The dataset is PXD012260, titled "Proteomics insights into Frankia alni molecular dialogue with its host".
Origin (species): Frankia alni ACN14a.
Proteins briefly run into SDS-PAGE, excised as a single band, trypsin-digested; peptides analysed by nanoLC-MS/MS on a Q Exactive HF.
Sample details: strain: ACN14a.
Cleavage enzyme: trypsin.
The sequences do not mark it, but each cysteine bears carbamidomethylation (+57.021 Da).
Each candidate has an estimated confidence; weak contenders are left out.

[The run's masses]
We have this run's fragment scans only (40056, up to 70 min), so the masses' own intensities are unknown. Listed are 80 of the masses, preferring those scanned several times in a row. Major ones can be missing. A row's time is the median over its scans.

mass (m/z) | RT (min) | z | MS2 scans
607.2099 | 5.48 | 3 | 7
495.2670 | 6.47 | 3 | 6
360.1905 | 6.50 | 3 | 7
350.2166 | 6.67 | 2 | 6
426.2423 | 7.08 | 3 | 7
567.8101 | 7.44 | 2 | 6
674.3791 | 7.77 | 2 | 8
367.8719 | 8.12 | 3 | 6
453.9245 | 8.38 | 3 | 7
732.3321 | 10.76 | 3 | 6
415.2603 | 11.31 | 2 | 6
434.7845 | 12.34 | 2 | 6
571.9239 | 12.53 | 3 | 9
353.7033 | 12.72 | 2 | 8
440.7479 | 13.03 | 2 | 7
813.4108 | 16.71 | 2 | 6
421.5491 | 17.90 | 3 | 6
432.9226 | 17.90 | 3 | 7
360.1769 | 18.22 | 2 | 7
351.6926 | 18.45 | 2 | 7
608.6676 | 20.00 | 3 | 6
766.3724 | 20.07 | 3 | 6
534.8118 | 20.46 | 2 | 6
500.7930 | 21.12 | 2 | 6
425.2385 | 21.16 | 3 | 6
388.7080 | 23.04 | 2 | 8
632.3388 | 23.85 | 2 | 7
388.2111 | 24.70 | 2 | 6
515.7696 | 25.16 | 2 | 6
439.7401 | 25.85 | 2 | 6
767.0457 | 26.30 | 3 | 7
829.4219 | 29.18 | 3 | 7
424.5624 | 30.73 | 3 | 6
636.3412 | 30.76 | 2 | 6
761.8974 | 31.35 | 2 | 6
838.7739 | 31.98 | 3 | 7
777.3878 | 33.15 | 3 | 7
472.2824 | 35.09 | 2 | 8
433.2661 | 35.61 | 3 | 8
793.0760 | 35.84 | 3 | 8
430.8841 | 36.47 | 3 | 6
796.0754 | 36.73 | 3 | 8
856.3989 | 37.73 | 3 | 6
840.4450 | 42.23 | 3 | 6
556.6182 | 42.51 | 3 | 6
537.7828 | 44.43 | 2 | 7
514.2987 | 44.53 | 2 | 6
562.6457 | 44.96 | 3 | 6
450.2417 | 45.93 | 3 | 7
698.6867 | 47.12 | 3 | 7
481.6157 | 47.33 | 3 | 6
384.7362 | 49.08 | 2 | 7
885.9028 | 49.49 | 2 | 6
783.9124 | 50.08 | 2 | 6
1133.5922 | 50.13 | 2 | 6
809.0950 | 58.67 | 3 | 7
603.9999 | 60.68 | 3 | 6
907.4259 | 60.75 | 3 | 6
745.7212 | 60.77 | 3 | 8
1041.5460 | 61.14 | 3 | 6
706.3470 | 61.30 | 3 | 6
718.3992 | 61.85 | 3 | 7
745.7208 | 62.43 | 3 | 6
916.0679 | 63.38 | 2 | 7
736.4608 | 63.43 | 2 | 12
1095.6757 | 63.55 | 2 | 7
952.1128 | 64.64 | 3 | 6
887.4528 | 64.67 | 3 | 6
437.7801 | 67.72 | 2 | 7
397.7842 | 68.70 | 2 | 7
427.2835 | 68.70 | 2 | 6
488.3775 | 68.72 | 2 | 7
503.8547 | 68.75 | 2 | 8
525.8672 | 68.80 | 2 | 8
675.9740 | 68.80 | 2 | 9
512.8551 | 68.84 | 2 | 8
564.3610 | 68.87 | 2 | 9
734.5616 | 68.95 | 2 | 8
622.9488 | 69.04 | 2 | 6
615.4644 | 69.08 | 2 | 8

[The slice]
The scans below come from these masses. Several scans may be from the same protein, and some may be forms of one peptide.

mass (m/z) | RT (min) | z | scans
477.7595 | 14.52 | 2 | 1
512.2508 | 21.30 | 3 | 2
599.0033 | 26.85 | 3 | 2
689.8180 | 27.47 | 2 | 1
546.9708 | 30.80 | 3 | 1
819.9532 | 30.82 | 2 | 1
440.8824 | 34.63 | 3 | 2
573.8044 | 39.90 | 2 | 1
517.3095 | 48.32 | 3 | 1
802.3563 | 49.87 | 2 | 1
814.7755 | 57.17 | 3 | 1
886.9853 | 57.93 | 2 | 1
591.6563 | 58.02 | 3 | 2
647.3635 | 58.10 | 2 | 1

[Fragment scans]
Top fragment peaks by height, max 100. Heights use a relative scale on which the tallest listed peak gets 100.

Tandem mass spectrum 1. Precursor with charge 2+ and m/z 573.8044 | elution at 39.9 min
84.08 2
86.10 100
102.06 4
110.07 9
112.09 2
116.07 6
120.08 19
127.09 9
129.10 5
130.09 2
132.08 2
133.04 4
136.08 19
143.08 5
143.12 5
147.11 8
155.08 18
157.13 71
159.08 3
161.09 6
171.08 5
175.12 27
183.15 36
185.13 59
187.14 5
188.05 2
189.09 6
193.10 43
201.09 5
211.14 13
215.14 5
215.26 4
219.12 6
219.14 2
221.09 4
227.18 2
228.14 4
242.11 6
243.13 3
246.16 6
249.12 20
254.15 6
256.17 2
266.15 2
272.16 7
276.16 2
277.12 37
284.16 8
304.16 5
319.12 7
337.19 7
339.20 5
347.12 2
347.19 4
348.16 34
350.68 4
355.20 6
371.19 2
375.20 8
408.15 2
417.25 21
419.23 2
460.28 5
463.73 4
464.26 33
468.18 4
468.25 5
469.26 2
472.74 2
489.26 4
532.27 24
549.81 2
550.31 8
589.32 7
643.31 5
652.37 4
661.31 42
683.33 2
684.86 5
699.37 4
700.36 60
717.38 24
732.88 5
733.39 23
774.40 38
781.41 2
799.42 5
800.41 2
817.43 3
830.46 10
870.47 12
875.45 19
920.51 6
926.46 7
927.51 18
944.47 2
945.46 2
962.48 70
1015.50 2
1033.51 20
Putative peptide: LASTLEDLER - 0.99
Identified fragments: 86.10 Imm-L/I | 157.13 a2 | 962.48 y8 | 185.13 b2 | 661.31 y5 | 774.40 y6 | 175.12 y1 | 532.27 y4 | 417.25 y3 | 1033.51 y9 | 875.45 y7 | 272.16 b3 | 189.09 int ST | 161.09 int ST-CO | 355.20 b4-H2O | 254.15 b3-H2O | 171.08 int ST-H2O | 215.14 int TL | 187.14 int TL-CO | 304.16 y2 | 643.31 y5-H2O | 102.06 Imm-E | 243.13 int LE | 159.08 int AS | 472.74 y8-H2O^2+ | 1015.50 y9-H2O | 944.47 y8-H2O | 112.09 Imm-R-NH3
Likely interfering peptide: GYPIQELAEK (2+, m/z 574.30): 147.11 y1 | 221.09 b2 | 276.16 y2 | 347.19 y3 | 460.28 y4 | 589.32 y5 | 717.38 y6 | 830.46 y7 | 927.51 y8

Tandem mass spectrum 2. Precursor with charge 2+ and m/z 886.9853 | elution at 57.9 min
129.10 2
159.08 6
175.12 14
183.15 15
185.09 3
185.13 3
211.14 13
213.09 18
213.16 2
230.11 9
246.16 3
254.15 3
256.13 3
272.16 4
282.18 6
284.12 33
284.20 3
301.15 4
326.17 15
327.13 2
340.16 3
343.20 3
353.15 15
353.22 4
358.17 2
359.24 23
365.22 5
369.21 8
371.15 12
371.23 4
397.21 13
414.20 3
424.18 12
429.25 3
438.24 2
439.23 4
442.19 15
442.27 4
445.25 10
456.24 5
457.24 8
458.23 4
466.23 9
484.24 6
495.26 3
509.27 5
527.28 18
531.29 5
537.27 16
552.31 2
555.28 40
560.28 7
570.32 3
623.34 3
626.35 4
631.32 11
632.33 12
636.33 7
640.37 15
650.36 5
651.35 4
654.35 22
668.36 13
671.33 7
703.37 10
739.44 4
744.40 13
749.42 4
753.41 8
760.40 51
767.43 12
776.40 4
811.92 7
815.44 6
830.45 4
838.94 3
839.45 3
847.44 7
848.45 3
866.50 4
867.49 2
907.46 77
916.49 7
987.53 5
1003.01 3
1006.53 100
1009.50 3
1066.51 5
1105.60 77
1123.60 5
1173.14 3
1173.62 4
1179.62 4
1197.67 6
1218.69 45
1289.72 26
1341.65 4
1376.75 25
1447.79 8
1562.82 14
Putative peptide: LPDASALVVFGATGDLAR - 0.99
Identified fragments: 1006.53 y10 | 1105.60 y11 | 907.46 y9 | 760.40 y8 | 1218.69 y12 | 555.28 b6 | 284.12 int PDA | 1289.72 y13 | 1376.75 y14 | 359.24 y3 | 527.28 a6 | 213.09 int PD | 537.27 b6-H2O | 640.37 a7 | 183.15 a2 | 442.19 int PDASA | 326.17 b3 | 175.12 y1 | 1562.82 y16 | 211.14 b2 | 668.36 b7 | 397.21 b4 | 371.15 int PDAS | 632.33 y6 | 767.43 b8 | 703.37 y7 | 230.11 int ASA | 466.23 b5-H2O | 369.21 a4 | 1447.79 y15 | 457.24 y4-NH3 | 484.24 b5 | 159.08 int AS | 531.29 y5 | 650.36 b7-H2O | 866.50 b9 | 739.44 a8 | 749.42 b8-H2O | 830.45 y17^2+ | 272.16 int SAL | 495.26 y10-NH3^2+ | 343.20 int ASAL | 185.09 int PD-CO | 254.15 int SAL-H2O | 185.13 int AL | 284.20 int ALV | 246.16 y2 | 213.16 int LV

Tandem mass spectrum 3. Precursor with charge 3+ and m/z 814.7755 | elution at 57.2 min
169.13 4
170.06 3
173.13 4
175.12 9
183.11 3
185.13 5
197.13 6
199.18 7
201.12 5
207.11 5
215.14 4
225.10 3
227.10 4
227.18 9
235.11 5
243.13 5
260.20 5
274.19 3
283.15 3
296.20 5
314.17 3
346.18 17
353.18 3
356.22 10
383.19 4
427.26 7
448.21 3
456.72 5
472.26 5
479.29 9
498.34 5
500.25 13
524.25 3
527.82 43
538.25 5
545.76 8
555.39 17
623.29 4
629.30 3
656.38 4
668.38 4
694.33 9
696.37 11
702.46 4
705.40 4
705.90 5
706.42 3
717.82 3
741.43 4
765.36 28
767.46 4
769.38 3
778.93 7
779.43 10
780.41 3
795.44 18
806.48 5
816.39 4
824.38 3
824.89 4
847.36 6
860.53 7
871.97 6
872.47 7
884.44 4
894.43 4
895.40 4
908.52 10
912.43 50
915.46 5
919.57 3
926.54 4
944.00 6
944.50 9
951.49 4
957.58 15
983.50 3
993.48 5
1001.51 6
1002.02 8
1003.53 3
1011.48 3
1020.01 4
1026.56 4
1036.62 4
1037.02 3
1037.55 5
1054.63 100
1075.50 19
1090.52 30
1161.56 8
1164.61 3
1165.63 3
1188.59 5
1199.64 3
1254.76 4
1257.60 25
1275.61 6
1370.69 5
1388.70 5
Putative peptide: SHGIGGNAAFYLSIPPSAFPVVLK - 0.99
Identified fragments: 1054.63 y10 | 912.43 b10 | 527.82 y10^2+ | 765.36 b9 | 1257.60 b13-H2O | 1075.50 b11 | 555.39 y5 | 957.58 y9 | 500.25 int PPSAF | 479.29 y9^2+ | 694.33 b8 | 860.53 y8 | 1275.61 b13 | 197.13 int PV | 1188.59 b12 | 1370.69 b14-H2O | 538.25 b11^2+ | 456.72 b10^2+ | 260.20 y2 | 296.20 int PVV | 201.12 int LS | 1388.70 b14 | 884.44 a10 | 383.19 b9^2+ | 1036.62 y10-H2O | 702.46 y6 | 895.40 b10-NH3 | 1254.76 y12 | 894.43 b10-H2O | 169.13 int PV-CO | 623.29 b7 | 173.13 int LS-CO | 353.18 int PPSA | 225.10 b2 | 183.11 int LS-H2O | 629.30 b13-H2O^2+ | 448.21 b10-NH3^2+

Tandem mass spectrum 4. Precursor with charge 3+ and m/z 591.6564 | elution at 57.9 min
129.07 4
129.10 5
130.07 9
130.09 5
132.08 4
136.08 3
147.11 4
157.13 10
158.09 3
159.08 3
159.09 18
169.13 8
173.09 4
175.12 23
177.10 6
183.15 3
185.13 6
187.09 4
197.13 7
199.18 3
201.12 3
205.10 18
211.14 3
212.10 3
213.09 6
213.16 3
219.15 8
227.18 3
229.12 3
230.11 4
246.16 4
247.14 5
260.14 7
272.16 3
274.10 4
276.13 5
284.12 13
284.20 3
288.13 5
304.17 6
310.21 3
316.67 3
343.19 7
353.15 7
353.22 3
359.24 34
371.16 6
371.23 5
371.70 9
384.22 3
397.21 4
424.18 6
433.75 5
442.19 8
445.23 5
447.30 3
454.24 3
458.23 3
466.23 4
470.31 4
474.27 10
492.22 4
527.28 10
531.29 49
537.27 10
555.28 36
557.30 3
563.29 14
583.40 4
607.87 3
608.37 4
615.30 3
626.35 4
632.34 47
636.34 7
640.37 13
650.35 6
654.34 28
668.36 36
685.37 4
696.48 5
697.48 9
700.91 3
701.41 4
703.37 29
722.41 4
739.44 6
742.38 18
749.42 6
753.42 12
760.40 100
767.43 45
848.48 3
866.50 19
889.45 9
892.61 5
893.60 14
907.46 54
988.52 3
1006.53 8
The same neutral mass as scan 2, in a different charge state and at about the same time. Recurring here: scan 2's y2, y3, y5, y6, y7, y8, y9 and y10.
Putative peptide: LPDASALVVFGATGDLAR - 0.99
Identified fragments: 760.40 y8 | 907.46 y9 | 531.29 y5 | 632.34 y6 | 767.43 b8 | 555.28 b6 | 668.36 b7 | 359.24 y3 | 703.37 y7 | 175.12 y1 | 866.50 b9 | 205.10 int FG | 742.38 y8-H2O | 284.12 int PDA | 640.37 a7 | 527.28 a6 | 474.27 y4 | 537.27 b6-H2O | 157.13 int AL-CO | 889.45 y9-H2O | 371.70 y8-H2O^2+ | 1006.53 y10 | 442.19 int PDASA | 219.15 int VF-CO | 343.19 y7-H2O^2+ | 749.42 b8-H2O | 371.16 int PDAS | 304.17 int VFG | 739.44 a8 | 213.09 int PD | 185.13 int AL | 177.10 int FG-CO | 650.35 b7-H2O | 276.13 int FGA | 247.14 int VF | 445.23 y9-H2O^2+ | 685.37 y7-H2O | 246.16 y2 | 129.07 int GA | 230.11 int ASA | 397.21 b4 | 466.23 b5-H2O | 274.10 int DAS | 173.09 int AT | 615.30 y6-NH3 | 201.12 int DL-CO | 158.09 y1-NH3 | 316.67 y6^2+ | 229.12 int DL | 284.20 int ALV | 159.08 int AS | 988.52 y10-H2O | 454.24 y9^2+ | 213.16 int LV | 211.14 b2 | 183.15 a2 | 848.48 b9-H2O | 212.10 int ASA-H2O

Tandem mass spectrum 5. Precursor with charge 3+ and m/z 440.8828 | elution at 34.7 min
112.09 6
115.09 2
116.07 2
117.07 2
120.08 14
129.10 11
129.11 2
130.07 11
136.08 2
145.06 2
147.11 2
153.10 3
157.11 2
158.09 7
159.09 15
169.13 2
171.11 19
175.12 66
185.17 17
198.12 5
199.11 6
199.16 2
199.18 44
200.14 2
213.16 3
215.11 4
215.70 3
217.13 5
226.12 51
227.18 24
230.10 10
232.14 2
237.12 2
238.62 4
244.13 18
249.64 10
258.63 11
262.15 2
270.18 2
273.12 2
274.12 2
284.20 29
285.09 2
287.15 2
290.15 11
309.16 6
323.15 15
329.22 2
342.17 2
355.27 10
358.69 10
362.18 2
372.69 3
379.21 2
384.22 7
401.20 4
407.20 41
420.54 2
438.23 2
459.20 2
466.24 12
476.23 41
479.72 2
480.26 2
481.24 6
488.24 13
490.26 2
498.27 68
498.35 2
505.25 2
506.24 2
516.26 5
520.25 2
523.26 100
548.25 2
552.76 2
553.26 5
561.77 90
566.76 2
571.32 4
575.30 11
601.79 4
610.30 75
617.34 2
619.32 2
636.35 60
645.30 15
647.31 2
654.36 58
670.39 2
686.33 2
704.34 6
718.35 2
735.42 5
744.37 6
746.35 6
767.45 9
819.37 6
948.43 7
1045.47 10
Putative peptide: TPFRDEVWDR - 0.99
Identified fragments: 561.77 y8^2+ | 610.30 y9^2+ | 175.12 y1 | 407.20 y9^3+ | 476.23 y3 | 171.11 a2 | 159.09 Imm-W | 645.30 int PFRDE | 120.08 Imm-F | 488.24 y7^2+ | 290.15 y2 | 575.30 y4 | 230.10 y3-NH3^2+ | 158.09 y1-NH3 | 704.34 y5 | 746.35 b6 | 112.09 Imm-R-NH3 | 309.16 b5^2+ | 744.37 int PFRDEV | 199.11 b2 | 819.37 y6 | 553.26 y8-NH3^2+ | 516.26 b8^2+ | 601.79 y9-NH3^2+ | 238.62 y3^2+ | 718.35 a6 | 548.25 int FRDE | 459.20 y3-NH3 | 686.33 y5-H2O | 273.12 y2-NH3 | 157.11 y1-H2O | 479.72 y7-NH3^2+ | 552.76 y8-H2O^2+
Likely interfering peptide: LLGVPPER (2+, m/z 440.77): 227.18 b2 | 284.20 b3 | 498.27 y4 | 654.36 y6 | 767.45 y7

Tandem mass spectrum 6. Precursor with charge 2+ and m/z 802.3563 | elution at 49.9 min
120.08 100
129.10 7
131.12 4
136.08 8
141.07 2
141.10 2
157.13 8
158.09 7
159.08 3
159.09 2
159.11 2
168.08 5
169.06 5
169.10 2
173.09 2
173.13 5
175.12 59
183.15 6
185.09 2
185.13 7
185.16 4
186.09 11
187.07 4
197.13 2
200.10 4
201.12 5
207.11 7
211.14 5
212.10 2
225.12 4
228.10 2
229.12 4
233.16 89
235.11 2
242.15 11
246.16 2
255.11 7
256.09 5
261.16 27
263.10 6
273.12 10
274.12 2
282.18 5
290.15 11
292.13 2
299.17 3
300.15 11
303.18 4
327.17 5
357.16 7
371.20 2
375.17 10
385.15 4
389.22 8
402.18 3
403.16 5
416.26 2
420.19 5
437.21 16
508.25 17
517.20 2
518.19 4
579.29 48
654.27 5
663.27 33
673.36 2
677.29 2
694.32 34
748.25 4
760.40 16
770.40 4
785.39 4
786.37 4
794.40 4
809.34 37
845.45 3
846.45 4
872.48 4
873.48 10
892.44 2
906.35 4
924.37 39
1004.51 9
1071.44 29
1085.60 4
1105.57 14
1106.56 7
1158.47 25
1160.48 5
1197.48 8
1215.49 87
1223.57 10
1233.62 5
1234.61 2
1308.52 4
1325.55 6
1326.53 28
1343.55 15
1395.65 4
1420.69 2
Putative peptide: FLQGSFDDDAAFDR - 0.99
Identified fragments: 120.08 Imm-F | 233.16 a2 | 1215.49 y11 | 175.12 y1 | 579.29 y5 | 924.37 y8 | 809.34 y7 | 694.32 y6 | 663.27 y12-H2O^2+ | 1071.44 y9 | 1326.53 y12-NH3 | 261.16 b2 | 1158.47 y10 | 508.25 y4 | 437.21 y3 | 1343.55 y12 | 186.09 int QG | 290.15 y2 | 242.15 int LQ | 273.12 y2-NH3 | 389.22 b3 | 1197.48 y11-H2O | 207.11 int SF-CO | 158.09 y1-NH3 | 263.10 int FD | 420.19 y3-NH3 | 187.07 int DA | 906.35 y8-H2O | 299.17 int LQG | 159.08 int DA-CO | 235.11 int SF | 274.12 int GSF-H2O | 292.13 int GSF | 677.29 y6-NH3

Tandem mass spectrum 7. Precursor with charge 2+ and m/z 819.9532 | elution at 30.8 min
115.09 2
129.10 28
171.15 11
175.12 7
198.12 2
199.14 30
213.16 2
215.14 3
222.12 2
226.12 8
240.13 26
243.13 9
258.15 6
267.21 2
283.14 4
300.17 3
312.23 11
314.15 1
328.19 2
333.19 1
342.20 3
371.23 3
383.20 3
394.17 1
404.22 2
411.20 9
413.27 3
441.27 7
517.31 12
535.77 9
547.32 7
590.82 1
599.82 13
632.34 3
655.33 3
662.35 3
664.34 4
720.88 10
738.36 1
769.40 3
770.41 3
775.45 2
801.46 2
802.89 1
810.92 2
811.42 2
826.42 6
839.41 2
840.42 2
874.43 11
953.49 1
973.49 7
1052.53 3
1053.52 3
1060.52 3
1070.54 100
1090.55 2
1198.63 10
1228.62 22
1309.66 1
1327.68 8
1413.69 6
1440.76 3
Putative peptide: VVIEKPFGHDLASAR - 0.99
Identified fragments: 1070.54 y10 | 199.14 b2 | 240.13 int EK-H2O | 599.82 y11^2+ | 517.31 y5 | 171.15 a2 | 312.23 b3 | 720.88 y13^2+ | 1198.63 y11 | 243.13 int IE | 535.77 y10^2+ | 1327.68 y12 | 973.49 y9 | 175.12 y1 | 441.27 b4 | 826.42 y8 | 258.15 int EK | 664.34 y12^2+ | 1440.76 y13 | 1053.52 y10-NH3 | 371.23 int IEK | 769.40 y7 | 655.33 y12-H2O^2+ | 632.34 y6 | 342.20 int VIE | 215.14 int IE-CO | 770.41 y14^2+ | 413.27 a4 | 1052.53 y10-H2O | 213.16 int VI | 404.22 y4 | 333.19 y3 | 1309.66 y12-H2O

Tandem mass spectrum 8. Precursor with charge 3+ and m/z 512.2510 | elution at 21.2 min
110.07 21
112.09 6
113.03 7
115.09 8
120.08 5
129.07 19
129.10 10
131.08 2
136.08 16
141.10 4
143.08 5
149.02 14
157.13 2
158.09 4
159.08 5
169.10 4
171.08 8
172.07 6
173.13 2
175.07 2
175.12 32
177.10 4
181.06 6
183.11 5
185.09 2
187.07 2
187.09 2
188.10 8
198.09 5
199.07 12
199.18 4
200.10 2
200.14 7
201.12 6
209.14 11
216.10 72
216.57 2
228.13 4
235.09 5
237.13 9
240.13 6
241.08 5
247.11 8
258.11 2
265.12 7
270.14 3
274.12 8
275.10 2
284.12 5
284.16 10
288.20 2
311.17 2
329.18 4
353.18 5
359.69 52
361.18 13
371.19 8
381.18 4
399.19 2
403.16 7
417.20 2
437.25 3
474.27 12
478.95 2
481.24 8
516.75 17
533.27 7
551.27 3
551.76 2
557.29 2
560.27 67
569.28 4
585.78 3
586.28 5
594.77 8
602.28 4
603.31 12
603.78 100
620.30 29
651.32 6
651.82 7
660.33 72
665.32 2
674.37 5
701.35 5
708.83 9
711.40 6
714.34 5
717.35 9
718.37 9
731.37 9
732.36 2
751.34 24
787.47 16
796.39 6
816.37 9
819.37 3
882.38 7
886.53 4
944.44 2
Putative peptide: TNLSSAQDSGGWRR - 0.99
Identified fragments: 603.78 y11^2+ | 660.33 y12^2+ | 216.10 b2 | 560.27 y10^2+ | 359.69 y6^2+ | 175.12 y1 | 516.75 y9^2+ | 199.07 b2-NH3 | 717.35 y13^2+ | 718.37 y6 | 816.37 y7-NH3 | 708.83 y13-NH3^2+ | 481.24 y8^2+ | 594.77 y11-H2O^2+ | 188.10 a2 | 200.14 int NL-CO | 651.82 y12-NH3^2+ | 651.32 y12-H2O^2+ | 112.09 Imm-R-NH3 | 201.12 int LS | 198.09 b2-H2O | 183.11 int LS-H2O | 159.08 int SA | 701.35 y6-NH3 | 329.18 b3 | 228.13 int NL | 158.09 y1-NH3 | 551.27 y10-H2O^2+ | 557.29 y4-NH3 | 399.19 b4-NH3 | 417.20 y7^2+ | 173.13 int LS-CO | 311.17 b3-H2O | 175.07 int SS | 944.44 y8-NH3 | 200.10 int AQ | 551.76 y10-NH3^2+ | 131.08 int SA-CO

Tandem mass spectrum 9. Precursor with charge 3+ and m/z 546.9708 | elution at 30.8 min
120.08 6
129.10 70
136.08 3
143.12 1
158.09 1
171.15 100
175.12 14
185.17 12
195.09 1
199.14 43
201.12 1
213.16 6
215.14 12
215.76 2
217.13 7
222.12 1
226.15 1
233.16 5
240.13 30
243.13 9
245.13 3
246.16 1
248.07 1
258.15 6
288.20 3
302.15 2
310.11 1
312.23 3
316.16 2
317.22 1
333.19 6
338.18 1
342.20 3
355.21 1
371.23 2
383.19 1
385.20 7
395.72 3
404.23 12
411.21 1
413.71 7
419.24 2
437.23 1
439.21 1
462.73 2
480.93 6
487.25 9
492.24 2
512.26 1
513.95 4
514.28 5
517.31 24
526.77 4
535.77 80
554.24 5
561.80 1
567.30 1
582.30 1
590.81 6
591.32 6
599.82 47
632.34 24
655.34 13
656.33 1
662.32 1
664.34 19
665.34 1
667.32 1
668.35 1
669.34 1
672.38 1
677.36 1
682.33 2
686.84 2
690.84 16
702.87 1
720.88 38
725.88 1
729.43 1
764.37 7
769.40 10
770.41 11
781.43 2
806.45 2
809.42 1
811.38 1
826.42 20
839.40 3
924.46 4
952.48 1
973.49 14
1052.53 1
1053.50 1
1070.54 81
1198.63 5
The same neutral mass as scan 7, at another charge and at about the same time. Recurring here: scan 7's y9, y10, y10^2+, y11, y11^2+, y12^2+, y13^2+ and y14^2+.
Putative peptide: VVIEKPFGHDLASAR - 0.99
Identified fragments: 171.15 a2 | 1070.54 y10 | 535.77 y10^2+ | 599.82 y11^2+ | 199.14 b2 | 720.88 y13^2+ | 240.13 int EK-H2O | 517.31 y5 | 632.34 y6 | 826.42 y8 | 664.34 y12^2+ | 175.12 y1 | 973.49 y9 | 655.34 y12-H2O^2+ | 185.17 int VI-CO | 404.23 y4 | 215.14 int IE-CO | 770.41 y14^2+ | 769.40 y7 | 243.13 int IE | 487.25 y9^2+ | 385.20 y7^2+ | 413.71 y8^2+ | 217.13 int PF-CO | 480.93 y13^3+ | 213.16 int VI | 333.19 y3 | 120.08 Imm-F | 591.32 y11-H2O^2+ iso1 | 258.15 int EK | 590.81 y11-H2O^2+ | 1198.63 y11 | 514.28 y14^3+ iso1 | 554.24 int PFGHD | 513.95 y14^3+ | 526.77 y10-H2O^2+ | 312.23 b3 | 245.13 int PF | 342.20 int VIE | 371.23 int IEK | 302.15 int PFG | 316.16 y3-NH3 | 439.21 int PFGH | 561.80 b10^2+ | 246.16 y2 | 1052.53 y10-H2O | 158.09 y1-NH3 | 195.09 int GH | 226.15 int KP | 667.32 int PFGHDL

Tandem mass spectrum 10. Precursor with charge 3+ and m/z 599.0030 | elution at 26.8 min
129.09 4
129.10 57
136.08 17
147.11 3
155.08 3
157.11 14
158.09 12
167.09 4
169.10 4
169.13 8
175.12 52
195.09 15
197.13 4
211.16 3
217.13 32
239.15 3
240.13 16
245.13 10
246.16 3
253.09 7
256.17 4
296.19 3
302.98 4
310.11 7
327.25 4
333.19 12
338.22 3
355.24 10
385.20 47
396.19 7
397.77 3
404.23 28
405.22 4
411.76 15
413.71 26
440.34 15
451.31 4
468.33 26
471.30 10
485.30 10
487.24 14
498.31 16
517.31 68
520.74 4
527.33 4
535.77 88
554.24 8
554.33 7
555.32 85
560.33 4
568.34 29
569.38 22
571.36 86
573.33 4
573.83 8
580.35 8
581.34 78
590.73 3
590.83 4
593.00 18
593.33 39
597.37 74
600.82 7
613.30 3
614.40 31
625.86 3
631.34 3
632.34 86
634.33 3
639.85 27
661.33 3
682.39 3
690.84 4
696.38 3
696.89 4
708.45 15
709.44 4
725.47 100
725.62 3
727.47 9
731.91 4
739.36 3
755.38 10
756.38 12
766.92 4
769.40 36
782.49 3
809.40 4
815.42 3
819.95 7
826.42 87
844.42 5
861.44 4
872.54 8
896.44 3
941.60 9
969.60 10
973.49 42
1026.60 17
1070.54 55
Against scan 7, this peptide measures about 156.10 Da heavier. Shared peaks include scan 7's y4, y5, y6, y7, y8, y9, y10 and y10^2+. Shifted by that mass: that scan's b2 to 355.24 (b3 here), b3 to 468.33 (b4 here), b4 to 597.37 (b5 here).
Putative peptide: RVVIEKPFGHDLASAR - 0.99
Identified fragments: 725.47 b6 | 535.77 y10^2+ | 826.42 y8 | 632.34 y6 | 597.37 b5 | 517.31 y5 | 1070.54 y10 | 175.12 y1 | 385.20 y7^2+ | 973.49 y9 | 593.33 prec-NH3^3+ | 769.40 y7 | 217.13 int PF-CO | 404.23 y4 | 639.85 b11^2+ | 468.33 b4 | 413.71 y8^2+ | 569.38 a5 | 593.00 prec-H2O^3+ | 1026.60 b9 | 708.45 b6-NH3 | 411.76 b7^2+ | 195.09 int GH | 440.34 a4 | 157.11 y1-H2O | 487.24 y9^2+ | 333.19 y3 | 158.09 y1-NH3 | 355.24 b3 | 485.30 b8^2+ | 245.13 int PF | 554.24 int PFGHD | 573.83 b10-NH3^2+ | 580.35 b5-NH3 | 819.95 y15^2+ | 310.11 int GHD | 253.09 int HD | 731.91 b13^2+ | 573.33 b10-H2O^2+ | 809.40 y8-NH3 | 451.31 b4-NH3 | 167.09 int GH-CO | 766.92 b14-NH3^2+ | 256.17 b2 | 327.25 a3 | 631.34 b11-NH3^2+ | 239.15 b2-NH3 | 246.16 y2 | 338.22 b3-NH3

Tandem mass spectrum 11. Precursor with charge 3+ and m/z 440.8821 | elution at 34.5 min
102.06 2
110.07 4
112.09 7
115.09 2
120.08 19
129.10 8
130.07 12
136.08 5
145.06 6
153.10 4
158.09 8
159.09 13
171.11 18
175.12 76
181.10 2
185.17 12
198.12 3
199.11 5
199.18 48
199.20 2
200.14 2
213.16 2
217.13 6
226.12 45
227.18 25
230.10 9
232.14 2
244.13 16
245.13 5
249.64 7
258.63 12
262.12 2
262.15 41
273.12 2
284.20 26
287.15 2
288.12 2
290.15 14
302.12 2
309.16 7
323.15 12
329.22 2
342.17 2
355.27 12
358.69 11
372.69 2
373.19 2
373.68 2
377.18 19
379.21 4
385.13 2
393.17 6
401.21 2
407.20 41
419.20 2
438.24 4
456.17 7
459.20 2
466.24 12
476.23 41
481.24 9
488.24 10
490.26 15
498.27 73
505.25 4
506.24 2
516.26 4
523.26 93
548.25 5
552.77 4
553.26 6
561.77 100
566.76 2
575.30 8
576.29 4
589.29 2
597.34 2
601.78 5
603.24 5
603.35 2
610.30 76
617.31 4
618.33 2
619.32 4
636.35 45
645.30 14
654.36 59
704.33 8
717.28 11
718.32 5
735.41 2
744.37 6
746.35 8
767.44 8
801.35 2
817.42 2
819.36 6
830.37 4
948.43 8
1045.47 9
Same precursor as scan 5 and at about the same time. The peaks in common include scan 5's y3, y4, y5, y6, y7^2+, y8^2+, y9^2+ and y9^3+.
Putative peptide: TPFRDEVWDR - 0.99
Identified fragments: 561.77 y8^2+ | 175.12 y1 | 610.30 y9^2+ | 476.23 y3 | 407.20 y9^3+ | 120.08 Imm-F | 171.11 a2 | 645.30 int PFRDE | 290.15 y2 | 159.09 Imm-W | 488.24 y7^2+ | 230.10 y3-NH3^2+ | 746.35 b6 | 158.09 y1-NH3 | 575.30 y4 | 704.33 y5 | 112.09 Imm-R-NH3 | 309.16 b5^2+ | 744.37 int PFRDEV | 819.36 y6 | 553.26 y8-NH3^2+ | 199.11 b2 | 601.78 y9-NH3^2+ | 548.25 int FRDE | 516.26 int PFRD | 552.77 y8-H2O^2+ | 459.20 y3-NH3 | 273.12 y2-NH3 | 419.20 int FRD | 181.10 b2-H2O | 373.68 b6^2+ | 102.06 Imm-E | 801.35 y6-H2O
Likely interfering peptide: LLGVPPER (2+, m/z 440.77): 227.18 b2 | 284.20 b3 | 498.27 y4 | 597.34 y5 | 654.36 y6 | 767.44 y7

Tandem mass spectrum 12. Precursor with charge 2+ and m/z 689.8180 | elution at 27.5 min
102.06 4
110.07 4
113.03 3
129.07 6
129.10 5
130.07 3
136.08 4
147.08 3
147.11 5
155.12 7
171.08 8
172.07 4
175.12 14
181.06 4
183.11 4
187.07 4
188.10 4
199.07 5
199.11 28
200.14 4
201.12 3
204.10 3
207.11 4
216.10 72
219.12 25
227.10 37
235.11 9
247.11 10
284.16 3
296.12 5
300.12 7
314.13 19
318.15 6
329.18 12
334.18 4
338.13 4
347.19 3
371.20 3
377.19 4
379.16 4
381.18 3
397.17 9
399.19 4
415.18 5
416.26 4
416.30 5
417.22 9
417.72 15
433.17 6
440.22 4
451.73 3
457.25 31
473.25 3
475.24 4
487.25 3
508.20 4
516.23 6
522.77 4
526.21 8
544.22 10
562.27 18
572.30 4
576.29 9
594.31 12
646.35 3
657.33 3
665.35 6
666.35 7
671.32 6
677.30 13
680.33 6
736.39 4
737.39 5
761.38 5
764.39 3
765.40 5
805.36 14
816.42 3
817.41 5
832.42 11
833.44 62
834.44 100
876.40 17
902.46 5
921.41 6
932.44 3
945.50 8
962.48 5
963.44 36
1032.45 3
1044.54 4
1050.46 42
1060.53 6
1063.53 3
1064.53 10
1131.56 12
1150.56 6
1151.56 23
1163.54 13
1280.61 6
Relative to scan 8, this peptide measures about 156.11 Da lighter. Recurring here: that scan's b2, b3 and y1. Moved by the same mass: that scan's y6 to 562.27 (y5 here).
Putative peptide: TNLSSAQDSGGWR - 0.99
Identified fragments: 216.10 b2 | 1050.46 y10 | 562.27 y5 | 876.40 y8 | 175.12 y1 | 805.36 y7 | 1163.54 y11 | 677.30 y6 | 329.18 b3 | 199.07 b2-NH3 | 399.19 b4-NH3 | 475.24 y4 | 188.10 a2 | 1032.45 y10-H2O

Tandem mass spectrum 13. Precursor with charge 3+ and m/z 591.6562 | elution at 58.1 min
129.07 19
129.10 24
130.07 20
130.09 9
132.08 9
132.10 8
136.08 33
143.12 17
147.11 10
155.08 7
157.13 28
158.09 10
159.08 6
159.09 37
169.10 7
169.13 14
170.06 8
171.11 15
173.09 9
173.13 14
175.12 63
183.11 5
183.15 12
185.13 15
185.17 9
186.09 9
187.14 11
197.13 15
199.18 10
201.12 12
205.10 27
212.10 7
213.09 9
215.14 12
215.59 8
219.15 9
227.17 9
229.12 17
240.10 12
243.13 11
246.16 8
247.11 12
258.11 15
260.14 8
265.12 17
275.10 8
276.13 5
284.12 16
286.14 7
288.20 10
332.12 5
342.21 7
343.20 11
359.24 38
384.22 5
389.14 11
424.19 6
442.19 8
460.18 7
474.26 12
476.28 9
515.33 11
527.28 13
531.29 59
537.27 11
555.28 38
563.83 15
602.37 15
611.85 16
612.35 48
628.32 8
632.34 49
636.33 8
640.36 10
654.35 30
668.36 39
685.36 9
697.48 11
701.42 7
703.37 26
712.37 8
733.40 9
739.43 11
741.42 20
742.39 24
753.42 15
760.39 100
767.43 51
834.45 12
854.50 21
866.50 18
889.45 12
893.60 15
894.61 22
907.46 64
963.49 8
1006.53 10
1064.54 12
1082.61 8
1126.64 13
Same precursor as scan 4 and at about the same time. The peaks in common include scan 4's y3, y4, y5, y6, y7, y8, y9 and y10.
Putative peptide: LPDASALVVFGATGDLAR - 0.99
Identified fragments: 760.39 y8 | 907.46 y9 | 175.12 y1 | 531.29 y5 | 767.43 b8 | 632.34 y6 | 668.36 b7 | 555.28 b6 | 359.24 y3 | 703.37 y7 | 866.50 b9 | 284.12 int PDA | 527.28 a6 | 183.15 a2 | 474.26 y4 | 889.45 y9-H2O | 343.20 int ASAL | 739.43 a8 | 537.27 b6-H2O | 640.36 a7 | 158.09 y1-NH3 | 1006.53 y10 | 685.36 y7-H2O | 246.16 y2 | 442.19 int PDASA | 286.14 int GDL | 276.13 int FGA

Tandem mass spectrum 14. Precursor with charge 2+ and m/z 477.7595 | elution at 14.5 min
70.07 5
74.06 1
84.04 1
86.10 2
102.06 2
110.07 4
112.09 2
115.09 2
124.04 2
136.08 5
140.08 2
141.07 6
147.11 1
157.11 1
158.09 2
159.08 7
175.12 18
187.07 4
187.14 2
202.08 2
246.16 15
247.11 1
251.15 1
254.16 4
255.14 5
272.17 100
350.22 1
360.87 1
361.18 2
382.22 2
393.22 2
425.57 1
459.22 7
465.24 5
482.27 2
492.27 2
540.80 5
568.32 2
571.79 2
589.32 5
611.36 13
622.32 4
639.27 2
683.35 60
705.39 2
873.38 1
Putative peptide: SNPLRDPR - 0.95
Identified fragments: 272.17 y2 | 683.35 b6 | 175.12 y1 | 70.07 Imm-P | 255.14 y2-NH3 | 254.16 y2-H2O | 112.09 Imm-R-NH3 | 568.32 b5 | 86.10 Imm-L/I | 158.09 y1-NH3 | 202.08 b2 | 482.27 int PLRD | 157.11 y1-H2O

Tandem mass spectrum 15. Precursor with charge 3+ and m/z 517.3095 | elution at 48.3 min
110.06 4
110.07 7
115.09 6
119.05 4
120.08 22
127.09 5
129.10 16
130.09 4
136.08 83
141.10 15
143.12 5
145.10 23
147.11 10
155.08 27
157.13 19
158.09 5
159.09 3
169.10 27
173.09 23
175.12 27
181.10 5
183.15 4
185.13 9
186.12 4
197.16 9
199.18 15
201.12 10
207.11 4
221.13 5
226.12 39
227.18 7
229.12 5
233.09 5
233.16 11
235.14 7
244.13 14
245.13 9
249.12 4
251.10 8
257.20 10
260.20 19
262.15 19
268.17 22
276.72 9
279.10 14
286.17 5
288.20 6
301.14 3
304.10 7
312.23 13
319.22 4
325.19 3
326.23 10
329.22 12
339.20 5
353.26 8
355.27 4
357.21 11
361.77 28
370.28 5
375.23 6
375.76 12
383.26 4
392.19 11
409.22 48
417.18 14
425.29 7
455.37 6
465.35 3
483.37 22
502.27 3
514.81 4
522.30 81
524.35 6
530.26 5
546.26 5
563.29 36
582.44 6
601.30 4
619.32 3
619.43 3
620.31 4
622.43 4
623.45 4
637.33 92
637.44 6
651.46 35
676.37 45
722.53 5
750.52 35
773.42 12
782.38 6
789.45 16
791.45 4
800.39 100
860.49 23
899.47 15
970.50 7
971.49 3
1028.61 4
Putative peptide: KKLIPAVYDLFSR - 0.99
Identified fragments: 800.39 y6 | 637.33 y5 | 136.08 Imm-Y | 522.30 y4 | 409.22 y3 | 651.46 b6 | 750.52 b7 | 175.12 y1 | 169.10 int PA | 120.08 Imm-F | 268.17 int PAV | 483.37 b4 | 262.15 y2 | 129.10 b2^2+ | 141.10 int PA-CO | 899.47 y7 | 199.18 int LI-CO | 279.10 int YD | 375.76 b7^2+ | 326.23 b6^2+ | 257.20 b2 | 201.12 int DL-CO | 245.13 y2-NH3 | 251.10 int YD-CO | 353.26 b3-NH3 | 970.50 y8 | 227.18 int LI | 455.37 a4 | 782.38 y6-H2O | 370.28 b3 | 722.53 a7 | 229.12 int DL | 158.09 y1-NH3 | 546.26 int PAVYD | 1028.61 b9 | 514.81 b9^2+ | 355.27 int KLI | 620.31 y5-NH3 | 619.32 y5-H2O | 465.35 b4-H2O
Likely interfering peptide: ATAILGMDIK (2+, m/z 516.79): 147.11 y1 | 173.09 b2 | 244.13 b3 | 260.20 y2 | 357.21 b4 | 375.23 y3 | 563.29 y5 | 676.37 y6 | 789.45 y7 | 860.49 y8

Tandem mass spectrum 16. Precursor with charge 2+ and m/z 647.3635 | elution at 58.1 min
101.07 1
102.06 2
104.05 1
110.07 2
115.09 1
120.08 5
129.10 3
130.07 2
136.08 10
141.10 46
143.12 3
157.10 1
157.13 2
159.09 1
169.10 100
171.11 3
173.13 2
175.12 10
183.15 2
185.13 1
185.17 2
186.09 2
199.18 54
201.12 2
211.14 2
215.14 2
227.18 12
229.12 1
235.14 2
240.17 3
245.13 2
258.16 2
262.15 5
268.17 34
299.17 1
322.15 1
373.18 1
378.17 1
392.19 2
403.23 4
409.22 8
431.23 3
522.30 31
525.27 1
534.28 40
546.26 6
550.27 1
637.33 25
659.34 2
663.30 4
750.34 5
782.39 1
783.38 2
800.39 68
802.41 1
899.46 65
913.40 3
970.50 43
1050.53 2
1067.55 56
Compared with scan 15, this peptide measures about 256.19 Da lighter. Recurring here: that scan's y1, y2, y3, y4, y5, y6, y7 and y8. Moved by the same mass: that scan's b4 to 227.18 (b2 here).
Putative peptide: LIPAVYDLFSR - 0.99
Identified fragments: 169.10 int PA | 800.39 y6 | 899.46 y7 | 1067.55 y9 | 199.18 a2 | 141.10 int PA-CO | 970.50 y8 | 534.28 y9^2+ | 268.17 int PAV | 522.30 y4 | 637.33 y5 | 227.18 b2 | 136.08 Imm-Y | 175.12 y1 | 409.22 y3 | 546.26 int PAVYD | 120.08 Imm-F | 262.15 y2 | 431.23 int PAVY | 143.12 int AV-CO | 171.11 int AV | 245.13 y2-NH3 | 392.19 y3-NH3 | 183.15 int IP-CO | 211.14 int IP | 201.12 int DL-CO | 1050.53 y9-NH3 | 659.34 int PAVYDL | 378.17 int VYD | 525.27 y9-H2O^2+ | 229.12 int DL

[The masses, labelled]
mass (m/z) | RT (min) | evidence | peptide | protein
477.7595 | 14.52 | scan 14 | SNPLRDPR | zwf
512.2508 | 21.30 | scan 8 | TNLSSAQDSGGWRR | zwf
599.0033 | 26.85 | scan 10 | RVVIEKPFGHDLASAR | zwf
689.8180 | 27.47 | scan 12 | TNLSSAQDSGGWR | zwf
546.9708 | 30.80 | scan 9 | VVIEKPFGHDLASAR | zwf
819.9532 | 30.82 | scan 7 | VVIEKPFGHDLASAR | zwf
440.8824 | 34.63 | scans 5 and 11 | TPFRDEVWDR | zwf
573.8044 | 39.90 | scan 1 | LASTLEDLER | zwf
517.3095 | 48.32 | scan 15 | KKLIPAVYDLFSR | zwf
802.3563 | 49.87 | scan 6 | FLQGSFDDDAAFDR | zwf
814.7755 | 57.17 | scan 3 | SHGIGGNAAFYLSIPPSAFPVVLK | zwf
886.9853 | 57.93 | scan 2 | LPDASALVVFGATGDLAR | zwf
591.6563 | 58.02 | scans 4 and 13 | LPDASALVVFGATGDLAR | zwf
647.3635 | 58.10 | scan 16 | LIPAVYDLFSR | zwf

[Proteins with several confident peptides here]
- Scans 1, 2, 3, 4, 5, 6, 7, 8, 9, 10, 11, 12, 13, 14, 15 and 16: 12 peptides of Glucose-6-phosphate 1-dehydrogenase (zwf, Q0RH17). These scans cover residues 7-14, 21-51, 87-96, 103-150 and 155-183 of its 510 residues.